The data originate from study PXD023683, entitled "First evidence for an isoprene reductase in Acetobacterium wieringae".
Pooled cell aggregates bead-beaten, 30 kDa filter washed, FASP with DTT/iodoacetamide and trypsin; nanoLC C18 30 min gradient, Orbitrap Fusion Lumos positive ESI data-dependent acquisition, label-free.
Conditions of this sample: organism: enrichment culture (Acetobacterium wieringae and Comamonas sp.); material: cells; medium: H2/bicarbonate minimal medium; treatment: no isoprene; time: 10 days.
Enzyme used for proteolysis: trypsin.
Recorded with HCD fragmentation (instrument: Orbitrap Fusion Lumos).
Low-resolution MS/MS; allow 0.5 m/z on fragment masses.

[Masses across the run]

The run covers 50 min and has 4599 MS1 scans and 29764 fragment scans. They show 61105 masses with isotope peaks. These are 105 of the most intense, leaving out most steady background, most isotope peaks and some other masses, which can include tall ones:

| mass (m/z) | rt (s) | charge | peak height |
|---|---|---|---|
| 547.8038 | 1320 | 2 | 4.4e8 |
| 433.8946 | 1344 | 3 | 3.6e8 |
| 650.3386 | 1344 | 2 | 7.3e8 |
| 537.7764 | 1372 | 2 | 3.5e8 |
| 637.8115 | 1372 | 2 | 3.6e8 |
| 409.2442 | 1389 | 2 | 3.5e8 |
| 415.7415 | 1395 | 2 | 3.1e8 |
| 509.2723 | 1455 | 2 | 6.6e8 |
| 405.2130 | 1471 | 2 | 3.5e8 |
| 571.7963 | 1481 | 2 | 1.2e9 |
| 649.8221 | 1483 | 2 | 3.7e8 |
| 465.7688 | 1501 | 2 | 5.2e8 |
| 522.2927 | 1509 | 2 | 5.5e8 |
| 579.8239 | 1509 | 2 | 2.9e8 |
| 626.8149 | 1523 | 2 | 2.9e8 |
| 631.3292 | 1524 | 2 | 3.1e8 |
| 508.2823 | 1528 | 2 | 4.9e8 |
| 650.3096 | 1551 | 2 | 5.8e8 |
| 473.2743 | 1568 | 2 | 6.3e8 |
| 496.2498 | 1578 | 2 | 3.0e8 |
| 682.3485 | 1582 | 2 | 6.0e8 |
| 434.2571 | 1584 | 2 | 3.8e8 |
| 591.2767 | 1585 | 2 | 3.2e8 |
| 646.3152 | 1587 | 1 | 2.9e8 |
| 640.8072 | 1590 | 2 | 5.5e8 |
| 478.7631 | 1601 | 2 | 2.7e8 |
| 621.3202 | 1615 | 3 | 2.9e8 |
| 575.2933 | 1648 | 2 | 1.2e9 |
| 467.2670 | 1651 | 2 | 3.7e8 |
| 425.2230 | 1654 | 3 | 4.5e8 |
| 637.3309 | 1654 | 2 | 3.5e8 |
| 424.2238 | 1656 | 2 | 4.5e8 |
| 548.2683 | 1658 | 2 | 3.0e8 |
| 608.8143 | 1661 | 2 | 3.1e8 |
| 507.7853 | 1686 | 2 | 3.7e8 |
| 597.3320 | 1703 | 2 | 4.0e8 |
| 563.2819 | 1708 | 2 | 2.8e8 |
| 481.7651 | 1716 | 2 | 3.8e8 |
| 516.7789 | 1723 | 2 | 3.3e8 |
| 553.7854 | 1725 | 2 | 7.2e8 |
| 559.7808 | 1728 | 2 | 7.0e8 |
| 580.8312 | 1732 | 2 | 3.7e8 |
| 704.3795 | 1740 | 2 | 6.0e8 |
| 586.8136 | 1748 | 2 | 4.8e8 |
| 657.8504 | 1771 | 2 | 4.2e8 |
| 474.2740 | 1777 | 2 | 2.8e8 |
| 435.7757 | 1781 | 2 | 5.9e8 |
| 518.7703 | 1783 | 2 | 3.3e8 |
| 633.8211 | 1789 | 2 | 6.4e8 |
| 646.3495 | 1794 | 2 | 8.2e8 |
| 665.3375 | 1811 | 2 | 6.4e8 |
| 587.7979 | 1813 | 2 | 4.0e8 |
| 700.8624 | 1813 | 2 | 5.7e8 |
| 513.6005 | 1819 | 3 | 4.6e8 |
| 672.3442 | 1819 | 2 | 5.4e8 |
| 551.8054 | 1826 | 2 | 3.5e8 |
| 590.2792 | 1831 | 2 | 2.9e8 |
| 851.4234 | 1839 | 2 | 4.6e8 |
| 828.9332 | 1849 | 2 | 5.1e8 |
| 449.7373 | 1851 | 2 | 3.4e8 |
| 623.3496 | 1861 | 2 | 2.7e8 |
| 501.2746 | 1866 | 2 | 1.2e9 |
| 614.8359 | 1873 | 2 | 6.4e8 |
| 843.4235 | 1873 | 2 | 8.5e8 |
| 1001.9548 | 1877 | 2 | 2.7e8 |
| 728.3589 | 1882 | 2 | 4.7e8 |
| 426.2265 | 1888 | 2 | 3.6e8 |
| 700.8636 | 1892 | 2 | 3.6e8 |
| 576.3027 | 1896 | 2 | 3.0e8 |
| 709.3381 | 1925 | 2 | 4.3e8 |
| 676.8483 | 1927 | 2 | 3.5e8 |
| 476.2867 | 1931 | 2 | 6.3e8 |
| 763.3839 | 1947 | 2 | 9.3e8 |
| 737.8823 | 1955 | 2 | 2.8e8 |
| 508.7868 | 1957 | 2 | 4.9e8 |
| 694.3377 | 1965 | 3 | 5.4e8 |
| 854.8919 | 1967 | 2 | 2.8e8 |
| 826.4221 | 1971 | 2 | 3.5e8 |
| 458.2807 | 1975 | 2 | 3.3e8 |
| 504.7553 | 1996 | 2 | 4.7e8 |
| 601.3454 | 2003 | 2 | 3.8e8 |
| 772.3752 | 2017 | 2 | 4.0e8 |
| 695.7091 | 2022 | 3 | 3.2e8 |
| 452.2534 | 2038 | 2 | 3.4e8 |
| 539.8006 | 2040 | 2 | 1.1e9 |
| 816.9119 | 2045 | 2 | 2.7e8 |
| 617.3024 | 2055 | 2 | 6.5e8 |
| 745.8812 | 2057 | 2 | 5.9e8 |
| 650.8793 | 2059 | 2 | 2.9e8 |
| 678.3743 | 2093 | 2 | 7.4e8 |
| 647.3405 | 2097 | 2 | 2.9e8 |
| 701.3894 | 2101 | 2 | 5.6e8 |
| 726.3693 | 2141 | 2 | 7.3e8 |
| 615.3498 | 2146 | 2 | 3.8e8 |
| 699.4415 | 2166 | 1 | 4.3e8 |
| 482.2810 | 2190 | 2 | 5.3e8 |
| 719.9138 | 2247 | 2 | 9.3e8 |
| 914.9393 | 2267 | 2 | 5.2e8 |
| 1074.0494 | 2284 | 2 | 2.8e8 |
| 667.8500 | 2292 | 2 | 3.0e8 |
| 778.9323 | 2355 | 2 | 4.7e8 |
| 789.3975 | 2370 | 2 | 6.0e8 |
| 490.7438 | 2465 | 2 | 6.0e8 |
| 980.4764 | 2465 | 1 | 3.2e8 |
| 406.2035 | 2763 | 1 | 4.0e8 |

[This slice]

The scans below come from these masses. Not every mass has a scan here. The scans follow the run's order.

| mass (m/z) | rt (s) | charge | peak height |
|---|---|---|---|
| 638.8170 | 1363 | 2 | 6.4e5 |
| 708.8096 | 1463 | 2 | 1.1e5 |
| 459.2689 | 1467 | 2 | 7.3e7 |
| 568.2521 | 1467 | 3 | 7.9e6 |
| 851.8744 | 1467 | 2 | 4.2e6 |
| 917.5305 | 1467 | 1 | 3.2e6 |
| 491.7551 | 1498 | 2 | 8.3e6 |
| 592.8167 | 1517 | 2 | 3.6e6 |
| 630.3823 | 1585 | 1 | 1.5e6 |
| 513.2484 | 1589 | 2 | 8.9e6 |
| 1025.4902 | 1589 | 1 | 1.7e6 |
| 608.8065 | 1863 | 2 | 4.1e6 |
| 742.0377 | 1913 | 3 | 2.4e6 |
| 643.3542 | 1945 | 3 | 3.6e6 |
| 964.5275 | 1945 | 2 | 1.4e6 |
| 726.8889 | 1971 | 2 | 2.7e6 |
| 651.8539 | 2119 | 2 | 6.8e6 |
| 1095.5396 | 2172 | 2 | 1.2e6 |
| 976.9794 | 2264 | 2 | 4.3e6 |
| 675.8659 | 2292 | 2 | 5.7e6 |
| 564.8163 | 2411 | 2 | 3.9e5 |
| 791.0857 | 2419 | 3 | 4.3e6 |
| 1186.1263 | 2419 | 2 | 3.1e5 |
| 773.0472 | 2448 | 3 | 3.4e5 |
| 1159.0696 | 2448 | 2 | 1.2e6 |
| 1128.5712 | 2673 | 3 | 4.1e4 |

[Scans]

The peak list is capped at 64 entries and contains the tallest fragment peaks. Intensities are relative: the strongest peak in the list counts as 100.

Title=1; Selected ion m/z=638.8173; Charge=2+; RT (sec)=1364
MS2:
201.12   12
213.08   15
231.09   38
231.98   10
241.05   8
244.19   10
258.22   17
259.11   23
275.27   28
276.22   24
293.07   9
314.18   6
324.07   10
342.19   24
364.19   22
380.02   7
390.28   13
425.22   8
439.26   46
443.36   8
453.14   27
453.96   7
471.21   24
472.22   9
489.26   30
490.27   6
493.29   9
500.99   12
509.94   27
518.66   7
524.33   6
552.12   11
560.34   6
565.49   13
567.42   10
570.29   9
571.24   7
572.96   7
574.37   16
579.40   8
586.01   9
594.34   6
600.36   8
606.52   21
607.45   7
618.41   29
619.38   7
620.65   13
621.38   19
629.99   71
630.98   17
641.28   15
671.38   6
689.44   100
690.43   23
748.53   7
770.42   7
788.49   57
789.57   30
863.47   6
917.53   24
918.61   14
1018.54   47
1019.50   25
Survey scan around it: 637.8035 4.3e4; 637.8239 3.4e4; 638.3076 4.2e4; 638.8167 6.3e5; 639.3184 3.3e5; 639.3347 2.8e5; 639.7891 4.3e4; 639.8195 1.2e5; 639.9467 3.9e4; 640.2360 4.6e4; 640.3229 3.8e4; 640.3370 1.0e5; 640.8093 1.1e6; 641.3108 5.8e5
Best hit: EETEVAEVDKK (confident, 99%)
Ions assigned:
a2: 231.09
b2-H2O: 241.05
y2-NH3: 258.22
b2: 259.11
y2: 275.27
b3-H2O: 342.19
y3: 390.28
b4-H2O: 471.21
b4-H2O M+1: 472.22
b4 or y4: 489.26
y9^2+: 509.94
a5: 560.34
b5-H2O: 570.29
y10^2+: 574.37
y5-H2O: 600.36
y5: 618.41
y5 M+1: 619.38
p-H2O^2+: 629.99
b6-H2O: 641.28
y6-H2O: 671.38
y6: 689.44
y6 M+1: 690.43
y7: 788.49
y7 M+1: 789.57
y8: 917.53
y8 M+1: 918.61
y9: 1018.54
y9 M+1: 1019.50

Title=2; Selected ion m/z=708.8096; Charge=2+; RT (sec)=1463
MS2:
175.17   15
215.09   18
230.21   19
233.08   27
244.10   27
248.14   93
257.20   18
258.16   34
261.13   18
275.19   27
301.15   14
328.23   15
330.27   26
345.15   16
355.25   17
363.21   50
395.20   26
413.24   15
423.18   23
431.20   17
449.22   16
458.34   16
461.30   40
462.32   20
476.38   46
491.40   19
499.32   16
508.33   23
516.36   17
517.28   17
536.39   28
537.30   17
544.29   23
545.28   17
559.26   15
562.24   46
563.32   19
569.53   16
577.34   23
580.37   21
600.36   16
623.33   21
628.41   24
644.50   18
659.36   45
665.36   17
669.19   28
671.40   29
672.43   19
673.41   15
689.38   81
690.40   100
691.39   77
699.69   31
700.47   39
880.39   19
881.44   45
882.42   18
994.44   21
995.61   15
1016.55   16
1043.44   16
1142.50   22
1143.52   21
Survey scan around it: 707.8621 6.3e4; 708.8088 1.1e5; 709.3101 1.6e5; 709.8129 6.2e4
Best hit: GNNHLGGDDFDQK (possible, 50%)
Ions assigned:
y2-H2O: 257.20
a3: 258.16
y2: 275.19
a4: 395.20
b4: 423.18
a5: 508.33
b5: 536.39
y11^2+: 623.33
p-H2O^2+: 699.69
b9: 880.39
y8: 881.44
y8 M+1: 882.42
y9: 994.44
y9 M+1: 995.61
b11: 1142.50

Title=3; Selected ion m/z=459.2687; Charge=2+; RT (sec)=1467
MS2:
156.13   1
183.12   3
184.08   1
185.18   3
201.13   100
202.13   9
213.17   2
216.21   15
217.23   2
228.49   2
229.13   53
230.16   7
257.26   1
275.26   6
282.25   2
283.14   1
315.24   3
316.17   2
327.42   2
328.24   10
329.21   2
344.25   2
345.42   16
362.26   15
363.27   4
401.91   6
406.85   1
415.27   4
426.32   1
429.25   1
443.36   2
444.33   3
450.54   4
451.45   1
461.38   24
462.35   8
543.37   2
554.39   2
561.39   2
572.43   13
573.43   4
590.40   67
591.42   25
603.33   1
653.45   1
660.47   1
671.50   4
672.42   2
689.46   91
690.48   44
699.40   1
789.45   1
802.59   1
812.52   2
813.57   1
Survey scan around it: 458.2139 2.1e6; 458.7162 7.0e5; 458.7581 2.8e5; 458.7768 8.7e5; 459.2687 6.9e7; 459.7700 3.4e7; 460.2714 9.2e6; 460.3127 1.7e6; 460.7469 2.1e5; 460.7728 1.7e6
Best hit: DLVEVSKK (confident, 99%)
Ions assigned:
a2: 201.13
b2: 229.13
y2: 275.26
b3: 328.24
y6^2+: 345.42
y3: 362.26
y3 M+1: 363.27
y7^2+: 401.91
y4-NH3: 444.33
p-H2O^2+: 450.54
y4: 461.38
y4 M+1: 462.35
y5-H2O: 572.43
y5: 590.40
y5 M+1: 591.42
y6-H2O: 671.50
y6: 689.46
y6 M+1: 690.48

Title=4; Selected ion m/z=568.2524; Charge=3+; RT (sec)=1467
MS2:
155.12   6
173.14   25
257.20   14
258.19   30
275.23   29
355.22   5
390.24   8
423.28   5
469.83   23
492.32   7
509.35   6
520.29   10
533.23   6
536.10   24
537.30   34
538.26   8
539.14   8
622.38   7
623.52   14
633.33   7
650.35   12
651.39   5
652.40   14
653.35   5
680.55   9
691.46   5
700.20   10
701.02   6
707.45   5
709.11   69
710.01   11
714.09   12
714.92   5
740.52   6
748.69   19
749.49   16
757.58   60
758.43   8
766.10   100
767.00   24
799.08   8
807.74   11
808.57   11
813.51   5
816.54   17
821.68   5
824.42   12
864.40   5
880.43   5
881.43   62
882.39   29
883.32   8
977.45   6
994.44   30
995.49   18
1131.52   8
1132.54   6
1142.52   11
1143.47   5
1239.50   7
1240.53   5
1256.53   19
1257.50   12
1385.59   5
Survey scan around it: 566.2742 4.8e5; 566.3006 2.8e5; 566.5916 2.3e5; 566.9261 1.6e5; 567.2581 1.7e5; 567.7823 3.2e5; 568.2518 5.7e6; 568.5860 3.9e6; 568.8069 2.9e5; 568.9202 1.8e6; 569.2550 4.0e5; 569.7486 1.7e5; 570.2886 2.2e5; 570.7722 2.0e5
Best hit: ATNGNNHLGGDDFDQK (confident, 99%)
Ions assigned:
b2-H2O: 155.12
b2: 173.14
y2-H2O: 257.20
y2-NH3: 258.19
y2: 275.23
b7^2+: 355.22
y3: 390.24
y4-NH3: 520.29
y4: 537.30
y4 M+1: 538.26
y11^2+: 623.52
y5: 652.40
y5 M+1: 653.35
y12^2+: 680.55
b7-H2O: 691.46
y13^2+: 709.11
y14^2+: 766.10
y15^2+: 816.54
y7: 824.42
y8-NH3: 864.40
y8: 881.43
y8 M+1: 882.39
y9-NH3: 977.45
y9: 994.44
y9 M+1: 995.49
y10: 1131.52
y10 M+1: 1132.54

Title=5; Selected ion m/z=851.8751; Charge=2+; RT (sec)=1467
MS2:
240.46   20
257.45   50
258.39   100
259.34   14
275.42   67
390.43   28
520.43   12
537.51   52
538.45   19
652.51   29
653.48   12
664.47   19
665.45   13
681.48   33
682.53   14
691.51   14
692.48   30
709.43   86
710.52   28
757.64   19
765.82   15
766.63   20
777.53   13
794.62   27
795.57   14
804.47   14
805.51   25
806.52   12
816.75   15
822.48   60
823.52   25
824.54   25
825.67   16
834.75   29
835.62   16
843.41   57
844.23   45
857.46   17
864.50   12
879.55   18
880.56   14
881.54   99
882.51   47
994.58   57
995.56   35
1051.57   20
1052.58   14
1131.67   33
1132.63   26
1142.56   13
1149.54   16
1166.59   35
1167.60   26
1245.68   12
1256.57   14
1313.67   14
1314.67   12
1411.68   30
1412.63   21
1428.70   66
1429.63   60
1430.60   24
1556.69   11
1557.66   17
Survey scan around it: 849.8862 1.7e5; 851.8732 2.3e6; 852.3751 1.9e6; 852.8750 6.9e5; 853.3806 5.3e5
The same neutral mass as scan 4, in a different charge state and at about the same time. The peaks in common include that scan's y3, y4, y5, y7, y8, y9, y10 and y15^2+.
Best hit: ATNGNNHLGGDDFDQK (confident, 99%)
Ions assigned:
y2: 275.42
y3: 390.43
y4-NH3: 520.43
y4: 537.51
y4 M+1: 538.45
y5: 652.51
y5 M+1: 653.48
a7: 681.48
b7-H2O: 691.51
b7-NH3: 692.48
b7: 709.43
b7 M+1: 710.52
b8-H2O: 804.47
b8-NH3: 805.51
y15^2+: 816.75
b8: 822.48
b8 M+1: 823.52
y7: 824.54
y7 M+1: 825.67
y8-NH3: 864.50
b9: 879.55
y8: 881.54
y8 M+1: 882.51
y9: 994.58
y9 M+1: 995.56
b11: 1051.57
b11 M+1: 1052.58
y10: 1131.67
y10 M+1: 1132.63
b12-NH3: 1149.54
b12: 1166.59
b12 M+1: 1167.60
y11: 1245.68
b13: 1313.67
b13 M+1: 1314.67
b14-NH3: 1411.68
b14-NH3 M+1: 1412.63
b14: 1428.70
b14 M+1: 1429.63
b15: 1556.69

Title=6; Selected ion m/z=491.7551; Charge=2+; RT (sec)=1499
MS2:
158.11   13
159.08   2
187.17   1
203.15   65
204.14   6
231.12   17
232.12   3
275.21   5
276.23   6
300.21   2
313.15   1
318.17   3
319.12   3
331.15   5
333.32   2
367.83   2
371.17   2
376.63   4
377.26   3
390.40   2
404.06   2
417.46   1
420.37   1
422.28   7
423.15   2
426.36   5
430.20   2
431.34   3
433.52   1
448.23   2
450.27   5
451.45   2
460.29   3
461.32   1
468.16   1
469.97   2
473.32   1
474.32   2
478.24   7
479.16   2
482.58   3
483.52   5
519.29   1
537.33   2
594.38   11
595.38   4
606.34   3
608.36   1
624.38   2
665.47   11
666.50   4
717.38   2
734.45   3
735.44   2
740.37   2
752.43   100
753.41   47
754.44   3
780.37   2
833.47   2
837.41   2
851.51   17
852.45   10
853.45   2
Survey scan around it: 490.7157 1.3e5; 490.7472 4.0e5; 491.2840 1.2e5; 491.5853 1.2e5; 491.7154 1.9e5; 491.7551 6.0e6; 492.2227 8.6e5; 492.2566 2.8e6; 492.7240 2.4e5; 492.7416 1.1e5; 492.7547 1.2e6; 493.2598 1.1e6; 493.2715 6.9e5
Best hit: MVSAGDFKK (confident, 99%)
Ions assigned:
a2: 203.15
b2: 231.12
y2: 275.21
b3: 318.17
y3: 422.28
y3 M+1: 423.15
y8^2+: 426.36
y5: 594.38
y5 M+1: 595.38
y6: 665.47
y6 M+1: 666.50
y7-H2O: 734.45
y7: 752.43
y7 M+1: 753.41
y8-H2O: 833.47
y8: 851.51
y8 M+1: 852.45

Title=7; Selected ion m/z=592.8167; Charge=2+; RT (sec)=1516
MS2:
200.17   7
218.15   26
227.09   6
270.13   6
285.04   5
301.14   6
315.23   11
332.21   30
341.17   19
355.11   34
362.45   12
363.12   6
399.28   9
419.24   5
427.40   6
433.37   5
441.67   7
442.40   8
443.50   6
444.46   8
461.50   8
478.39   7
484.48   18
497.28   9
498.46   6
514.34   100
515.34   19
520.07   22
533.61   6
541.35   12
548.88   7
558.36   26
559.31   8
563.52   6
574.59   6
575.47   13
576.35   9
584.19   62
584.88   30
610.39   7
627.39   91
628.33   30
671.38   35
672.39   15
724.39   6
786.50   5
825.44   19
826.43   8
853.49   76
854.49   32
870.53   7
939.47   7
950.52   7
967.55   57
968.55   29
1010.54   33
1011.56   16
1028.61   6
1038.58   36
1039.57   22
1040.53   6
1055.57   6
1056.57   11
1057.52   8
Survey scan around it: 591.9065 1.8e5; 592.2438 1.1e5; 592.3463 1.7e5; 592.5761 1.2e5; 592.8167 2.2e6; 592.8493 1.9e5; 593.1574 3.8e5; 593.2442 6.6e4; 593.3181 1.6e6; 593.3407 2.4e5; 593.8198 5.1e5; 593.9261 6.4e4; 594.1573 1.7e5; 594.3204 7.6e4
Best hit: RLEDLPENAK (confident, 99%)
Ions assigned:
y2-H2O: 200.17
y2: 218.15
b2: 270.13
y3-NH3: 315.23
y3: 332.21
b3: 399.28
b8^2+: 484.48
b4-NH3: 497.28
b4: 514.34
b4 M+1: 515.34
b9^2+: 520.07
y5-NH3: 541.35
y5: 558.36
y5 M+1: 559.31
p-H2O^2+: 584.19
b5-NH3: 610.39
b5: 627.39
b5 M+1: 628.33
y6: 671.38
y6 M+1: 672.39
b6: 724.39
y7: 786.50
b7: 853.49
b7 M+1: 854.49
b8-NH3: 950.52
b8: 967.55
b8 M+1: 968.55
y9: 1028.61
b9: 1038.58
b9 M+1: 1039.57

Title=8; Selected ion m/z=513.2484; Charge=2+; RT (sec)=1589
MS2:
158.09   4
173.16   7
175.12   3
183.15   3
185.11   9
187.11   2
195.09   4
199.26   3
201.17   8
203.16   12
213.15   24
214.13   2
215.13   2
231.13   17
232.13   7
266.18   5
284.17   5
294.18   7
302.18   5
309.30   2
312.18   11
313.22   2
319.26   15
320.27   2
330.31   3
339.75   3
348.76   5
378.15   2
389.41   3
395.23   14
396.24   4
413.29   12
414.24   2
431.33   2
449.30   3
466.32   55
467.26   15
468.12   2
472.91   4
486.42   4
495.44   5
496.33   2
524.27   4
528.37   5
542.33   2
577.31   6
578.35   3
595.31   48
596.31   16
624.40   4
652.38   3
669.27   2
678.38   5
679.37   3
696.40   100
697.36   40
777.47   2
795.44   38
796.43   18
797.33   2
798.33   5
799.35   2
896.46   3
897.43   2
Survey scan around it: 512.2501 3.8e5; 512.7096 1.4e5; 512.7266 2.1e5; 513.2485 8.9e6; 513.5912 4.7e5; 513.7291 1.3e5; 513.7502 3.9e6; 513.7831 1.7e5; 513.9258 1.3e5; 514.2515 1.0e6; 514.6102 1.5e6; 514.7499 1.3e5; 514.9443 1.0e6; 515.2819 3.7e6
Best hit: ETVTEFSGR (confident, 99%)
Ions assigned:
y1-NH3: 158.09
y1: 175.12
a2: 203.16
b2-H2O: 213.15
y2-NH3: 215.13
b2: 231.13
b3-H2O: 312.18
y3: 319.26
b3: 330.31
b4-H2O: 413.29
b4-H2O M+1: 414.24
b4: 431.33
y4: 466.32
y4 M+1: 467.26
b5-H2O: 542.33
y5-H2O: 577.31
y5: 595.31
y5 M+1: 596.31
y6-H2O: 678.38
y6: 696.40
y6 M+1: 697.36
y7-H2O: 777.47
y7: 795.44
y7 M+1: 796.43
y8: 896.46
y8 M+1: 897.43

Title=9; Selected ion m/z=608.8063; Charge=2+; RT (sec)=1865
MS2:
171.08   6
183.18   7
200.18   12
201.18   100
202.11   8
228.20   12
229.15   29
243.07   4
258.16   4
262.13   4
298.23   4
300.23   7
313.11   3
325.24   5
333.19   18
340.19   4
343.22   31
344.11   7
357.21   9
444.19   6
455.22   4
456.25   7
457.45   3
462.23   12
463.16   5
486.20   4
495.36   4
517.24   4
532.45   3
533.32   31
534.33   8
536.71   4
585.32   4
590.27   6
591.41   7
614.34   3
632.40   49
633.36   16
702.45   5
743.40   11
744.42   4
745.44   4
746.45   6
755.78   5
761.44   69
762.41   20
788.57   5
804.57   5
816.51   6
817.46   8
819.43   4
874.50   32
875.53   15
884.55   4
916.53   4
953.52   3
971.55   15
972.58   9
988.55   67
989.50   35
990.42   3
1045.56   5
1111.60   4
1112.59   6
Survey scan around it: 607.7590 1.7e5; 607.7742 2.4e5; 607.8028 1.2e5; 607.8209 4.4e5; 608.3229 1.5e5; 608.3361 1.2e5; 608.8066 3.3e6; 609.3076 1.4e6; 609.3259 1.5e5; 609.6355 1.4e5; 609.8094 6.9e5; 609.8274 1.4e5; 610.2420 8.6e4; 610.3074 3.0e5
Best hit: DINLEVAEGEK (confident, 99%)
Ions assigned:
a2: 201.18
b2: 229.15
b3-H2O: 325.24
y3: 333.19
b3: 343.22
y4-H2O: 444.19
b4: 456.25
y4: 462.23
y4 M+1: 463.16
y5: 533.32
y5 M+1: 534.33
b5: 585.32
y6-H2O: 614.34
y6: 632.40
y6 M+1: 633.36
y7-H2O: 743.40
y7: 761.44
y7 M+1: 762.41
y8: 874.50
y8 M+1: 875.53
b8: 884.55
y9-NH3: 971.55
y9-NH3 M+1: 972.58
y9: 988.55
y9 M+1: 989.50

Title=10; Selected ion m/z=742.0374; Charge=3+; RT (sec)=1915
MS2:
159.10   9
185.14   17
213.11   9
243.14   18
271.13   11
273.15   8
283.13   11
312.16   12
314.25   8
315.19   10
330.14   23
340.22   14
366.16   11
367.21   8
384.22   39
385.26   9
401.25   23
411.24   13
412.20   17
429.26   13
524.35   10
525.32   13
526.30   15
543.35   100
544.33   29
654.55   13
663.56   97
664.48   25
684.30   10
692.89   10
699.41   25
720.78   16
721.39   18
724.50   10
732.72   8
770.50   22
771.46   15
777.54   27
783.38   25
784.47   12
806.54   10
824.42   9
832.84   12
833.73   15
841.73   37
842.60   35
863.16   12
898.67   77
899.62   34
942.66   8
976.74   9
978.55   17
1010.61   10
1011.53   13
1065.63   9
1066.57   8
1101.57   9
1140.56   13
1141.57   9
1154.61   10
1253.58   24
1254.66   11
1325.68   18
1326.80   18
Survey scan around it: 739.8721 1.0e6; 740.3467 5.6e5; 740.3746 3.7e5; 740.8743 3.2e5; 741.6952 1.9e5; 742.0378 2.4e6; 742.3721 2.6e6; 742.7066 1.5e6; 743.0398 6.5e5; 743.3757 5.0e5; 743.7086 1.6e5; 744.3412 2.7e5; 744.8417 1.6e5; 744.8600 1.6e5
Best hit: TGNGVLEIDPYSHAAGVPNQGK (confident, 99%)
Ions assigned:
b2: 159.10
b3: 273.15
b4-H2O: 312.16
y3-H2O: 314.25
y3-NH3: 315.19
b4: 330.14
a5: 401.25
b5-H2O: 411.24
b5-NH3: 412.20
b5: 429.26
b6-H2O or y11-H2O^2+: 524.35
b6-NH3 or y5-H2O: 525.32
y5-NH3: 526.30
y5: 543.35
y5 M+1: 544.33
y13^2+: 663.56
y7: 699.41
y14^2+: 720.78
y8: 770.50
y15^2+: 777.54
y9-NH3: 824.42
b17^2+ or y16^2+: 841.73
y17^2+: 898.67
y19^2+: 976.74
y10: 978.55
y11: 1065.63
y13: 1325.68
y13 M+1: 1326.80

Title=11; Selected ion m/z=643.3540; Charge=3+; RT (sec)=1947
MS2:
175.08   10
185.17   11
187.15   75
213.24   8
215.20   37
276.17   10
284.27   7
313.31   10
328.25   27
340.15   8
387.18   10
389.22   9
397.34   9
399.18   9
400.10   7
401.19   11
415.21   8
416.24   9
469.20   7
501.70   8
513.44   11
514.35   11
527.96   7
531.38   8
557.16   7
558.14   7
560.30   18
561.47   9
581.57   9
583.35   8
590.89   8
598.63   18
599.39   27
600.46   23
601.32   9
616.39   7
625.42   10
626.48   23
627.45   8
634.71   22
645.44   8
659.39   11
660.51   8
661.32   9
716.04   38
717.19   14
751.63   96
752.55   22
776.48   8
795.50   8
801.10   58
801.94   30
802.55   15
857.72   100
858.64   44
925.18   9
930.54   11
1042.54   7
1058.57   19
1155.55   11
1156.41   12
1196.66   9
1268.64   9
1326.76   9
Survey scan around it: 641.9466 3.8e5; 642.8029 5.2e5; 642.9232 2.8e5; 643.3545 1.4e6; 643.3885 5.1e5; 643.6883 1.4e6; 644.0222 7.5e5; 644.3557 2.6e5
Best hit: TILVAYAPRPEGEAALEK (confident, 99%)
Ions assigned:
a2: 187.15
b2: 215.20
y2: 276.17
b3: 328.25
y3: 389.22
y5-NH3: 514.35
y5: 531.38
y12^2+ or b12^2+: 634.71
b6: 661.32
y13^2+: 716.04
y14^2+: 751.63
y15^2+: 801.10
y16^2+: 857.72
y11: 1196.66
b12: 1268.64

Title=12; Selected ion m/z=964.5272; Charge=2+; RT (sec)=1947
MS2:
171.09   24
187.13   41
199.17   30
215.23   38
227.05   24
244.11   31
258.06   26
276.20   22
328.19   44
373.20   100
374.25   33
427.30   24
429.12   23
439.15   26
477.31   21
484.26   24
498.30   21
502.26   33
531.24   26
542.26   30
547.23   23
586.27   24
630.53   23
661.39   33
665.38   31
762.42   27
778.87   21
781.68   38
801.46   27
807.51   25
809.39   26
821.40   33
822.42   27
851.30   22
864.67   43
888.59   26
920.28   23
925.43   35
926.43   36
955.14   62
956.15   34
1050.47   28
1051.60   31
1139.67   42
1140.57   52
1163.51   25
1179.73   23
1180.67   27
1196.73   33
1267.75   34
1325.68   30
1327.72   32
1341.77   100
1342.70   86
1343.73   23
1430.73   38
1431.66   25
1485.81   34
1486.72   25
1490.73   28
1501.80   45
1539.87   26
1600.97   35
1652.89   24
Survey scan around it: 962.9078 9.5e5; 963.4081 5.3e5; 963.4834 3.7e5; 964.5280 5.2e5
Same neutral mass as scan 11, in a different charge state and at about the same time. Shared peaks include that scan's b2, b3, b6, y2, y5 and y11.
Best hit: TILVAYAPRPEGEAALEK (confident, 99%)
Ions assigned:
a2: 187.13
b2: 215.23
y2: 276.20
b3: 328.19
b4: 427.30
b5: 498.30
y5: 531.24
b6: 661.39
y11-NH3: 1179.73
y11: 1196.73
y12: 1267.75
y13: 1430.73
y13 M+1: 1431.66
y14: 1501.80
b15: 1539.87
y15: 1600.97
b16: 1652.89

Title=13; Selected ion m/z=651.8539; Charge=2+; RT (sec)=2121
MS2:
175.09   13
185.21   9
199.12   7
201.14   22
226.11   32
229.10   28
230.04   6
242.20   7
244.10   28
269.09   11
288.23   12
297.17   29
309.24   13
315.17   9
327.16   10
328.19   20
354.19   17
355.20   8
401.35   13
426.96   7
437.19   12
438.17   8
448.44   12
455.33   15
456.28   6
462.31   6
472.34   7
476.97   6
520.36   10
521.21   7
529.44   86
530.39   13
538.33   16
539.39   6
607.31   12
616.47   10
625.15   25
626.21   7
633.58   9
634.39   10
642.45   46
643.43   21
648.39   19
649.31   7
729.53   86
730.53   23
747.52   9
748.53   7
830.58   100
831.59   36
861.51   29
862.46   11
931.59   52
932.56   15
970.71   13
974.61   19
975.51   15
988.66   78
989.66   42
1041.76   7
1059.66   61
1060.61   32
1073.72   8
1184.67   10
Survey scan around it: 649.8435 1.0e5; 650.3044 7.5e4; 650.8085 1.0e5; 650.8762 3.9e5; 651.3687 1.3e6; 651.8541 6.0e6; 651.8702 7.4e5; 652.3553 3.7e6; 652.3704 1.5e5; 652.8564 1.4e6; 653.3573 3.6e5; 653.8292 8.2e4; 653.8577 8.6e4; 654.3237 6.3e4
Best hit: ENAGTTSLGALLR (confident, 99%)
Ions assigned:
y1: 175.09
b2-H2O: 226.11
b2: 244.10
y2: 288.23
b3-H2O: 297.17
b3: 315.17
b4-H2O: 354.19
y3: 401.35
y4-NH3 or b5-H2O: 455.33
y4: 472.34
y5: 529.44
y6: 642.45
y6 M+1: 643.43
y7: 729.53
y7 M+1: 730.53
y8: 830.58
y8 M+1: 831.59
y9: 931.59
y9 M+1: 932.56
y10: 988.66
y10 M+1: 989.66
y11-H2O: 1041.76
y11: 1059.66
y11 M+1: 1060.61

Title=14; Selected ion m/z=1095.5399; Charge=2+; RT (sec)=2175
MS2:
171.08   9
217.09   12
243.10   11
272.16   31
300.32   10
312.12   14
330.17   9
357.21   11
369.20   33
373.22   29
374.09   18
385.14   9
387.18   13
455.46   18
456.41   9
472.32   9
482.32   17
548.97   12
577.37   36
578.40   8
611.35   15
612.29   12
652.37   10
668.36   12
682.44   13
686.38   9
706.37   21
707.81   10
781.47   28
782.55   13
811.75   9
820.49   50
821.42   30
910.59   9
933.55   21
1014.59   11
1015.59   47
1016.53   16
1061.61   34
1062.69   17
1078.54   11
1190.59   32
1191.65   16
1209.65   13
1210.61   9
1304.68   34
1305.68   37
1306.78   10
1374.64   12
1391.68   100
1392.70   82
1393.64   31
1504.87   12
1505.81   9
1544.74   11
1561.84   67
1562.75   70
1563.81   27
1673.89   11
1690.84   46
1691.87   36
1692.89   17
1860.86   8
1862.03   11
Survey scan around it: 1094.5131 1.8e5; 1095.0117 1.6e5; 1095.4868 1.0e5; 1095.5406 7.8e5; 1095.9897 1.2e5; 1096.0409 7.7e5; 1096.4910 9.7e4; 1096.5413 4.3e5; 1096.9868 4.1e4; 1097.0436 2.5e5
Best hit: ESIGLEGLSNEQINEGFTPR (confident, 99%)
Ions assigned:
b2: 217.09
y2: 272.16
b3-H2O: 312.12
b3: 330.17
b4-H2O: 369.20
y3: 373.22
b4: 387.18
a5: 472.32
b5-H2O: 482.32
y5: 577.37
y5 M+1: 578.40
b6-H2O: 611.35
b7-H2O: 668.36
b7: 686.38
y6: 706.37
b8-H2O: 781.47
b8-H2O M+1: 782.55
y7: 820.49
y7 M+1: 821.42
y8: 933.55
y9: 1061.61
y9 M+1: 1062.69
y10: 1190.59
y10 M+1: 1191.65
y11: 1304.68
y12-NH3: 1374.64
y12: 1391.68
y12 M+1: 1392.70
y13: 1504.87
y13 M+1: 1505.81
y14-NH3: 1544.74
y14: 1561.84
y14 M+1: 1562.75
y15-NH3: 1673.89
y15: 1690.84
y15 M+1: 1691.87
y17: 1860.86
y17 M+1: 1862.03

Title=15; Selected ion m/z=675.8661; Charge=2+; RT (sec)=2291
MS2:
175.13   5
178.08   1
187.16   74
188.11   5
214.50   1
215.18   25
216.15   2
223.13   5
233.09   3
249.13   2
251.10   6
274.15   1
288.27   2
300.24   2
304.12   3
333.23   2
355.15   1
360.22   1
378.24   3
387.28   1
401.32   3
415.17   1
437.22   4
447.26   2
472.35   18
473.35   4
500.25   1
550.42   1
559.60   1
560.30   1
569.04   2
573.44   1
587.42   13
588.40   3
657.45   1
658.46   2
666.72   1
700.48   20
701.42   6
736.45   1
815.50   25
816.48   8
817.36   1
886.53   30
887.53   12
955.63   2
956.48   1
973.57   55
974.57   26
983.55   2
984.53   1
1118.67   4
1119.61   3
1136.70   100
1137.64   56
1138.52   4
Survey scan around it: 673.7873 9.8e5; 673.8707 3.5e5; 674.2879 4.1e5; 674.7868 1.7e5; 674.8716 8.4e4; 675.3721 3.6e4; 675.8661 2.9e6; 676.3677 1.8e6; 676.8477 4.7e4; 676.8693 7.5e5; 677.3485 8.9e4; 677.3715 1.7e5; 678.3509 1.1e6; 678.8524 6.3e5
Best hit: TIYSADLDALIR (confident, 99%)
Ions assigned:
y1: 175.13
a2: 187.16
b2: 215.18
y2: 288.27
b3: 378.24
y3: 401.32
a4: 437.22
y4: 472.35
y4 M+1: 473.35
y10^2+: 569.04
y5: 587.42
y5 M+1: 588.40
y6: 700.48
y6 M+1: 701.42
y7: 815.50
y7 M+1: 816.48
y8: 886.53
y8 M+1: 887.53
y9: 973.57
y9 M+1: 974.57
y10-H2O: 1118.67
y10: 1136.70
y10 M+1: 1137.64

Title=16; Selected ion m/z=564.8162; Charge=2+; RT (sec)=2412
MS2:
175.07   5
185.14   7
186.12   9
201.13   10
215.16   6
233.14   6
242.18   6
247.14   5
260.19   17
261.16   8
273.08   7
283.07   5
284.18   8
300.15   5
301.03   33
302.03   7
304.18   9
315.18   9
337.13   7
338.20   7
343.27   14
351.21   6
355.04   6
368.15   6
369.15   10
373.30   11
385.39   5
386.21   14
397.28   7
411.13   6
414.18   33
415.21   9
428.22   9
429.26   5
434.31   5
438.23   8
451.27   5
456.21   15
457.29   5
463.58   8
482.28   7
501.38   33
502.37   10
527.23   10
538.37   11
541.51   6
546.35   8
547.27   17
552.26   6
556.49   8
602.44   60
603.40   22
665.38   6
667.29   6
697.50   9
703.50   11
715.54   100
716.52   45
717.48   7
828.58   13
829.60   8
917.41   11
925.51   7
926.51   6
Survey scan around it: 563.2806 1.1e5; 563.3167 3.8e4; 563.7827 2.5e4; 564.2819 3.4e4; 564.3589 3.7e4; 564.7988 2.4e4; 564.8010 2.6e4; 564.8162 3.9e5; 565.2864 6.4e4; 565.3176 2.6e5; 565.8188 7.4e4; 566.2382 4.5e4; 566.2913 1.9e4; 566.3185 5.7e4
Best hit: QGDLLIGDGLK (probable, 85%)
Ions assigned:
b2: 186.12
y2-H2O: 242.18
y2: 260.19
a3: 273.08
b3-H2O: 283.07
b3-NH3: 284.18
y3-NH3: 300.15
b3: 301.03
a4: 386.21
b4-NH3: 397.28
b4: 414.18
b4 M+1: 415.21
b5: 527.23
y6: 602.44
y6 M+1: 603.40
b7: 697.50
y7: 715.54
y7 M+1: 716.52
y8: 828.58
y8 M+1: 829.60
y9-H2O: 925.51

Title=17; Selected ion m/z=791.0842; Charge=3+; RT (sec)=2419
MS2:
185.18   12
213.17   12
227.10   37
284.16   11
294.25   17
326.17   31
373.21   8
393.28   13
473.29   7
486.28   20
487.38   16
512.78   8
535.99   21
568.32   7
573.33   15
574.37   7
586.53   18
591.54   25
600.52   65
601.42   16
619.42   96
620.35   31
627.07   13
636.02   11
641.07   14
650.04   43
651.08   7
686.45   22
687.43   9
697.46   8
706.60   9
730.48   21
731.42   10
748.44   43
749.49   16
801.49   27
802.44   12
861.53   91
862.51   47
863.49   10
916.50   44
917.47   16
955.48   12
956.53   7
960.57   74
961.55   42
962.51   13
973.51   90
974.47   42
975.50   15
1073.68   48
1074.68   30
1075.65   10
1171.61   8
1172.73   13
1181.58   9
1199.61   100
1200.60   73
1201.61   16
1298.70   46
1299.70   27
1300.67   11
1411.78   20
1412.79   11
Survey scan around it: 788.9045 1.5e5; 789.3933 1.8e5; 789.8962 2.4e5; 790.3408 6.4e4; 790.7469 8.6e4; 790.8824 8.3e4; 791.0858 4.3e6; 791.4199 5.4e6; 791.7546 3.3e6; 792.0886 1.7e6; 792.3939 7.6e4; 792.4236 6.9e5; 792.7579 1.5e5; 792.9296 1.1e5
Best hit: RSELSLDDGPEVLVLEPEVFK (confident, 99%)
Ions assigned:
y2: 294.25
b3: 373.21
y3: 393.28
b4: 486.28
b10^2+: 535.99
b5: 573.33
b5 M+1: 574.37
b11-H2O^2+: 591.54
b11^2+: 600.52
y5: 619.42
y5 M+1: 620.35
b12-H2O^2+: 641.07
b12^2+: 650.04
b6: 686.45
b6 M+1: 687.43
b13-H2O^2+: 697.46
b13^2+: 706.60
y6-H2O: 730.48
y6: 748.44
y6 M+1: 749.49
b7: 801.49
b7 M+1: 802.44
y7: 861.53
y7 M+1: 862.51
b8: 916.50
b8 M+1: 917.47
b9-H2O: 955.48
y8: 960.57
y8 M+1: 961.55
b9: 973.51
b9 M+1: 974.47
y9: 1073.68
y9 M+1: 1074.68
y10: 1172.73
b11-H2O: 1181.58
b11: 1199.61
b11 M+1: 1200.60
b12: 1298.70
b12 M+1: 1299.70
b13: 1411.78
b13 M+1: 1412.79

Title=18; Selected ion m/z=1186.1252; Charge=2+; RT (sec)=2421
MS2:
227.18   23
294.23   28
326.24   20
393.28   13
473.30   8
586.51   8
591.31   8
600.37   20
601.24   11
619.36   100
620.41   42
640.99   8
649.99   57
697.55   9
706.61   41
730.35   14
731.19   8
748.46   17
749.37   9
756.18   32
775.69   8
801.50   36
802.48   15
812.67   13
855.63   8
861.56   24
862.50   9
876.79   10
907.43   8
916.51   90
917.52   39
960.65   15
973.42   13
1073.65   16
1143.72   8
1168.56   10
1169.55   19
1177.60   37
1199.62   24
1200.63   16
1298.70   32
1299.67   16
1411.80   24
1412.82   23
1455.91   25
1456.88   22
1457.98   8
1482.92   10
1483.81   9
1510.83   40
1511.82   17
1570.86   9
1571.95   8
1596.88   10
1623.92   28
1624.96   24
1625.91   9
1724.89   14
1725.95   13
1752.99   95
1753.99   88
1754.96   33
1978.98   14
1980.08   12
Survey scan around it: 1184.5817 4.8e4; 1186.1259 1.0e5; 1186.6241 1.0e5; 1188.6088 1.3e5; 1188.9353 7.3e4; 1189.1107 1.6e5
The same neutral mass as scan 17, in a different charge state and at about the same time. Recurring here: scan 17's b13^2+, y2, y3, y5, y6, y7, y8 and y9.
Best hit: RSELSLDDGPEVLVLEPEVFK (confident, 99%)
Ions assigned:
b2-NH3: 227.18
y2: 294.23
y3: 393.28
b11-H2O^2+: 591.31
b11^2+: 600.37
y5: 619.36
y5 M+1: 620.41
b12-H2O^2+: 640.99
b12^2+: 649.99
b13^2+: 706.61
y6-H2O: 730.35
y6-H2O M+1: 731.19
y6: 748.46
y6 M+1: 749.37
b14^2+: 756.18
b7: 801.50
b7 M+1: 802.48
b15^2+: 812.67
y7: 861.56
y7 M+1: 862.50
b8: 916.51
b8 M+1: 917.52
y8: 960.65
b9: 973.42
y9: 1073.65
p-H2O^2+: 1177.60
b11: 1199.62
b11 M+1: 1200.63
b12: 1298.70
b12 M+1: 1299.67
b13: 1411.80
b13 M+1: 1412.82
y13: 1455.91
y13 M+1: 1456.88
b14: 1510.83
b14 M+1: 1511.82
y14: 1570.86
y14 M+1: 1571.95
b15: 1623.92
b15 M+1: 1624.96
b16: 1752.99
b16 M+1: 1753.99
b18: 1978.98
b18 M+1: 1980.08

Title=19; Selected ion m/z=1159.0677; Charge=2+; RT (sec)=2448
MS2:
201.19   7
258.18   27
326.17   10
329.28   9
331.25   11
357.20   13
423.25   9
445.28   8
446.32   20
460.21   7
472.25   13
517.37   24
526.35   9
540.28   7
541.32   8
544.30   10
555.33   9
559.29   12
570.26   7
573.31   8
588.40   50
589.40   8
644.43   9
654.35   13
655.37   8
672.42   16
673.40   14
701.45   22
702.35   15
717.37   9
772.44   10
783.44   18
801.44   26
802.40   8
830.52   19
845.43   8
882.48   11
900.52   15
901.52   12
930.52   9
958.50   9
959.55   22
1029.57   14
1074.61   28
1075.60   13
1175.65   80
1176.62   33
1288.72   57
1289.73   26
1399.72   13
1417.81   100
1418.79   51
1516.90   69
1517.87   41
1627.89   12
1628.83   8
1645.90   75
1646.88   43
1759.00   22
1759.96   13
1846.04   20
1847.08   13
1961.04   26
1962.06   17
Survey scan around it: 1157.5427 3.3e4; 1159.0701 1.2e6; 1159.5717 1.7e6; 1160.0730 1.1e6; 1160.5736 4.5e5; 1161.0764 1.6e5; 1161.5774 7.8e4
Best hit: GAEVDSLEVEITDEEIAADLAK (confident, 99%)
Ions assigned:
y2-NH3: 201.19
b3: 258.18
a4: 329.28
y3: 331.25
b4: 357.20
y4: 446.32
b5: 472.25
y5: 517.37
b6-H2O: 541.32
b6: 559.29
y6-H2O: 570.26
y6: 588.40
y6 M+1: 589.40
a7: 644.43
b7-H2O: 654.35
b7: 672.42
y7: 701.45
b8-H2O: 783.44
b8: 801.44
b8 M+1: 802.40
y8: 830.52
b9-H2O: 882.48
b9: 900.52
y9: 959.55
b10: 1029.57
y10: 1074.61
y10 M+1: 1075.60
y11: 1175.65
y11 M+1: 1176.62
y12: 1288.72
y12 M+1: 1289.73
y13-H2O: 1399.72
y13: 1417.81
y13 M+1: 1418.79
y14: 1516.90
y14 M+1: 1517.87
y15-H2O: 1627.89
y15: 1645.90
y15 M+1: 1646.88
y16: 1759.00
y16 M+1: 1759.96
y17: 1846.04
y17 M+1: 1847.08
y18: 1961.04
y18 M+1: 1962.06

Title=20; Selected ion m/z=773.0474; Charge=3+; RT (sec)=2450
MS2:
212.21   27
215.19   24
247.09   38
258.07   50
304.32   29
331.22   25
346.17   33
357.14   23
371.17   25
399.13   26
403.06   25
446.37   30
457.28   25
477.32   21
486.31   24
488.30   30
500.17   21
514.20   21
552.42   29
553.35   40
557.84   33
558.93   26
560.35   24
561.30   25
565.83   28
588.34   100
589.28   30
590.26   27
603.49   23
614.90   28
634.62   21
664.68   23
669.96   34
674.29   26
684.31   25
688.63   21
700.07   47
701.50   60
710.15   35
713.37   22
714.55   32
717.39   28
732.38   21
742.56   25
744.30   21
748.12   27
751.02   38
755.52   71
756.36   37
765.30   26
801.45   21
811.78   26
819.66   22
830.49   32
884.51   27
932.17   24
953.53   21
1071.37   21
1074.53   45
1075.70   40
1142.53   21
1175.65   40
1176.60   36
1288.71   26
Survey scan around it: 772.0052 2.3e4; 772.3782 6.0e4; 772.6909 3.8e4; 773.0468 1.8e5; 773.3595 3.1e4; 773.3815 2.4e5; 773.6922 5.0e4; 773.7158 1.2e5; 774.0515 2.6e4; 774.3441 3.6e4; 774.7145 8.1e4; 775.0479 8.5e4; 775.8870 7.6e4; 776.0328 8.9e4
Same neutral mass as scan 19, at another charge and at about the same time. Recurring here: that scan's y3, y4, y6, y7, y8, y10, y11 and y12.
Best hit: GAEVDSLEVEITDEEIAADLAK (confident, 99%)
Ions assigned:
b3: 258.07
y3: 331.22
b4: 357.14
y4: 446.37
y6: 588.34
y6 M+1: 589.28
y7: 701.50
b14^2+: 744.30
b8: 801.45
y8: 830.49
y10: 1074.53
b11: 1142.53
y11: 1175.65
y11 M+1: 1176.60
y12: 1288.71

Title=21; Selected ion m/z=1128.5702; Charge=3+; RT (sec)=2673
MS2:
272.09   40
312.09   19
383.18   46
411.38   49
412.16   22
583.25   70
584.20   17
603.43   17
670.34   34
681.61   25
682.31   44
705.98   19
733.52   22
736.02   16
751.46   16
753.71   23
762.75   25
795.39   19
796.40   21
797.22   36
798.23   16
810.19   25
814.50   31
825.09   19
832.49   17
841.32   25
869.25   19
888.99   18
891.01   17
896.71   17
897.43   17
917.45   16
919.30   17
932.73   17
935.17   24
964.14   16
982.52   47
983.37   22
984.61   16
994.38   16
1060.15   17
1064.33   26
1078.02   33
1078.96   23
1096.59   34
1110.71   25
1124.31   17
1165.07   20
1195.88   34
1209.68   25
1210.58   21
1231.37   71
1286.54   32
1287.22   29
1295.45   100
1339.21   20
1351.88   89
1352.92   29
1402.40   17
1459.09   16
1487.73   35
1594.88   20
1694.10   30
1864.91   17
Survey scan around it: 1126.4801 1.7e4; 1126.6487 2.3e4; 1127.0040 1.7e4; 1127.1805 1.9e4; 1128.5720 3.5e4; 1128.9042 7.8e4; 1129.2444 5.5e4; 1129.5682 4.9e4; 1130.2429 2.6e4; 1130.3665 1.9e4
Best hit: (-17.03)-QEAVGDVIQASFYEAVVEQKLNPAGSPSIEPK (confident, 99%)
Ions assigned:
b3: 312.09
a4: 383.18
b4: 411.38
b6: 583.25
b6 M+1: 584.20
y6: 670.34
b7: 682.31
y14^2+: 733.52
b8: 795.39
y8-H2O or b15^2+: 796.40
y8: 814.50
y17^2+: 897.43
y18^2+: 932.73
y10: 982.52
y10 M+1: 983.37
b10: 994.38
y11: 1096.59
y22^2+: 1195.88
y12: 1209.68
y23^2+: 1231.37
y24^2+: 1295.45
y25^2+: 1351.88
y27^2+: 1459.09
y28^2+: 1487.73
y15: 1594.88

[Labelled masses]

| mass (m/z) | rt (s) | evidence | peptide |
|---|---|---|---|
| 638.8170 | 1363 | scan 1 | EETEVAEVDKK |
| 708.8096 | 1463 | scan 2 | GNNHLGGDDFDQK (uncertain) |
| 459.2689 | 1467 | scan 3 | DLVEVSKK |
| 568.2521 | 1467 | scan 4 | ATNGNNHLGGDDFDQK |
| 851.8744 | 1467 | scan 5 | ATNGNNHLGGDDFDQK |
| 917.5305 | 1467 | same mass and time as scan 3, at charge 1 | DLVEVSKK |
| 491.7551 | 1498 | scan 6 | MVSAGDFKK |
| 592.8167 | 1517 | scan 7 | RLEDLPENAK |
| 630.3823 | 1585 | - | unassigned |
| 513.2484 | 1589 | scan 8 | ETVTEFSGR |
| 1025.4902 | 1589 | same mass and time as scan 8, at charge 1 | ETVTEFSGR |
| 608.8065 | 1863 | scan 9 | DINLEVAEGEK |
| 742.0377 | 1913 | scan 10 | TGNGVLEIDPYSHAAGVPNQGK |
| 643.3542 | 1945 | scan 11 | TILVAYAPRPEGEAALEK |
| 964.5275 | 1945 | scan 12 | TILVAYAPRPEGEAALEK |
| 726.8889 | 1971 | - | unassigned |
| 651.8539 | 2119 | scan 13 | ENAGTTSLGALLR |
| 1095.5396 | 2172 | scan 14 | ESIGLEGLSNEQINEGFTPR |
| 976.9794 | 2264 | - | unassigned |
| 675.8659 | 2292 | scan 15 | TIYSADLDALIR |
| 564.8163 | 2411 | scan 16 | QGDLLIGDGLK |
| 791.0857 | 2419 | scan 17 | RSELSLDDGPEVLVLEPEVFK |
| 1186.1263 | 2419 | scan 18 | RSELSLDDGPEVLVLEPEVFK |
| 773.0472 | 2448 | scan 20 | GAEVDSLEVEITDEEIAADLAK |
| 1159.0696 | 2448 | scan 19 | GAEVDSLEVEITDEEIAADLAK |
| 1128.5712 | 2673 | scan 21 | (-17.03)-QEAVGDVIQASFYEAVVEQKLNPAGSPSIEPK |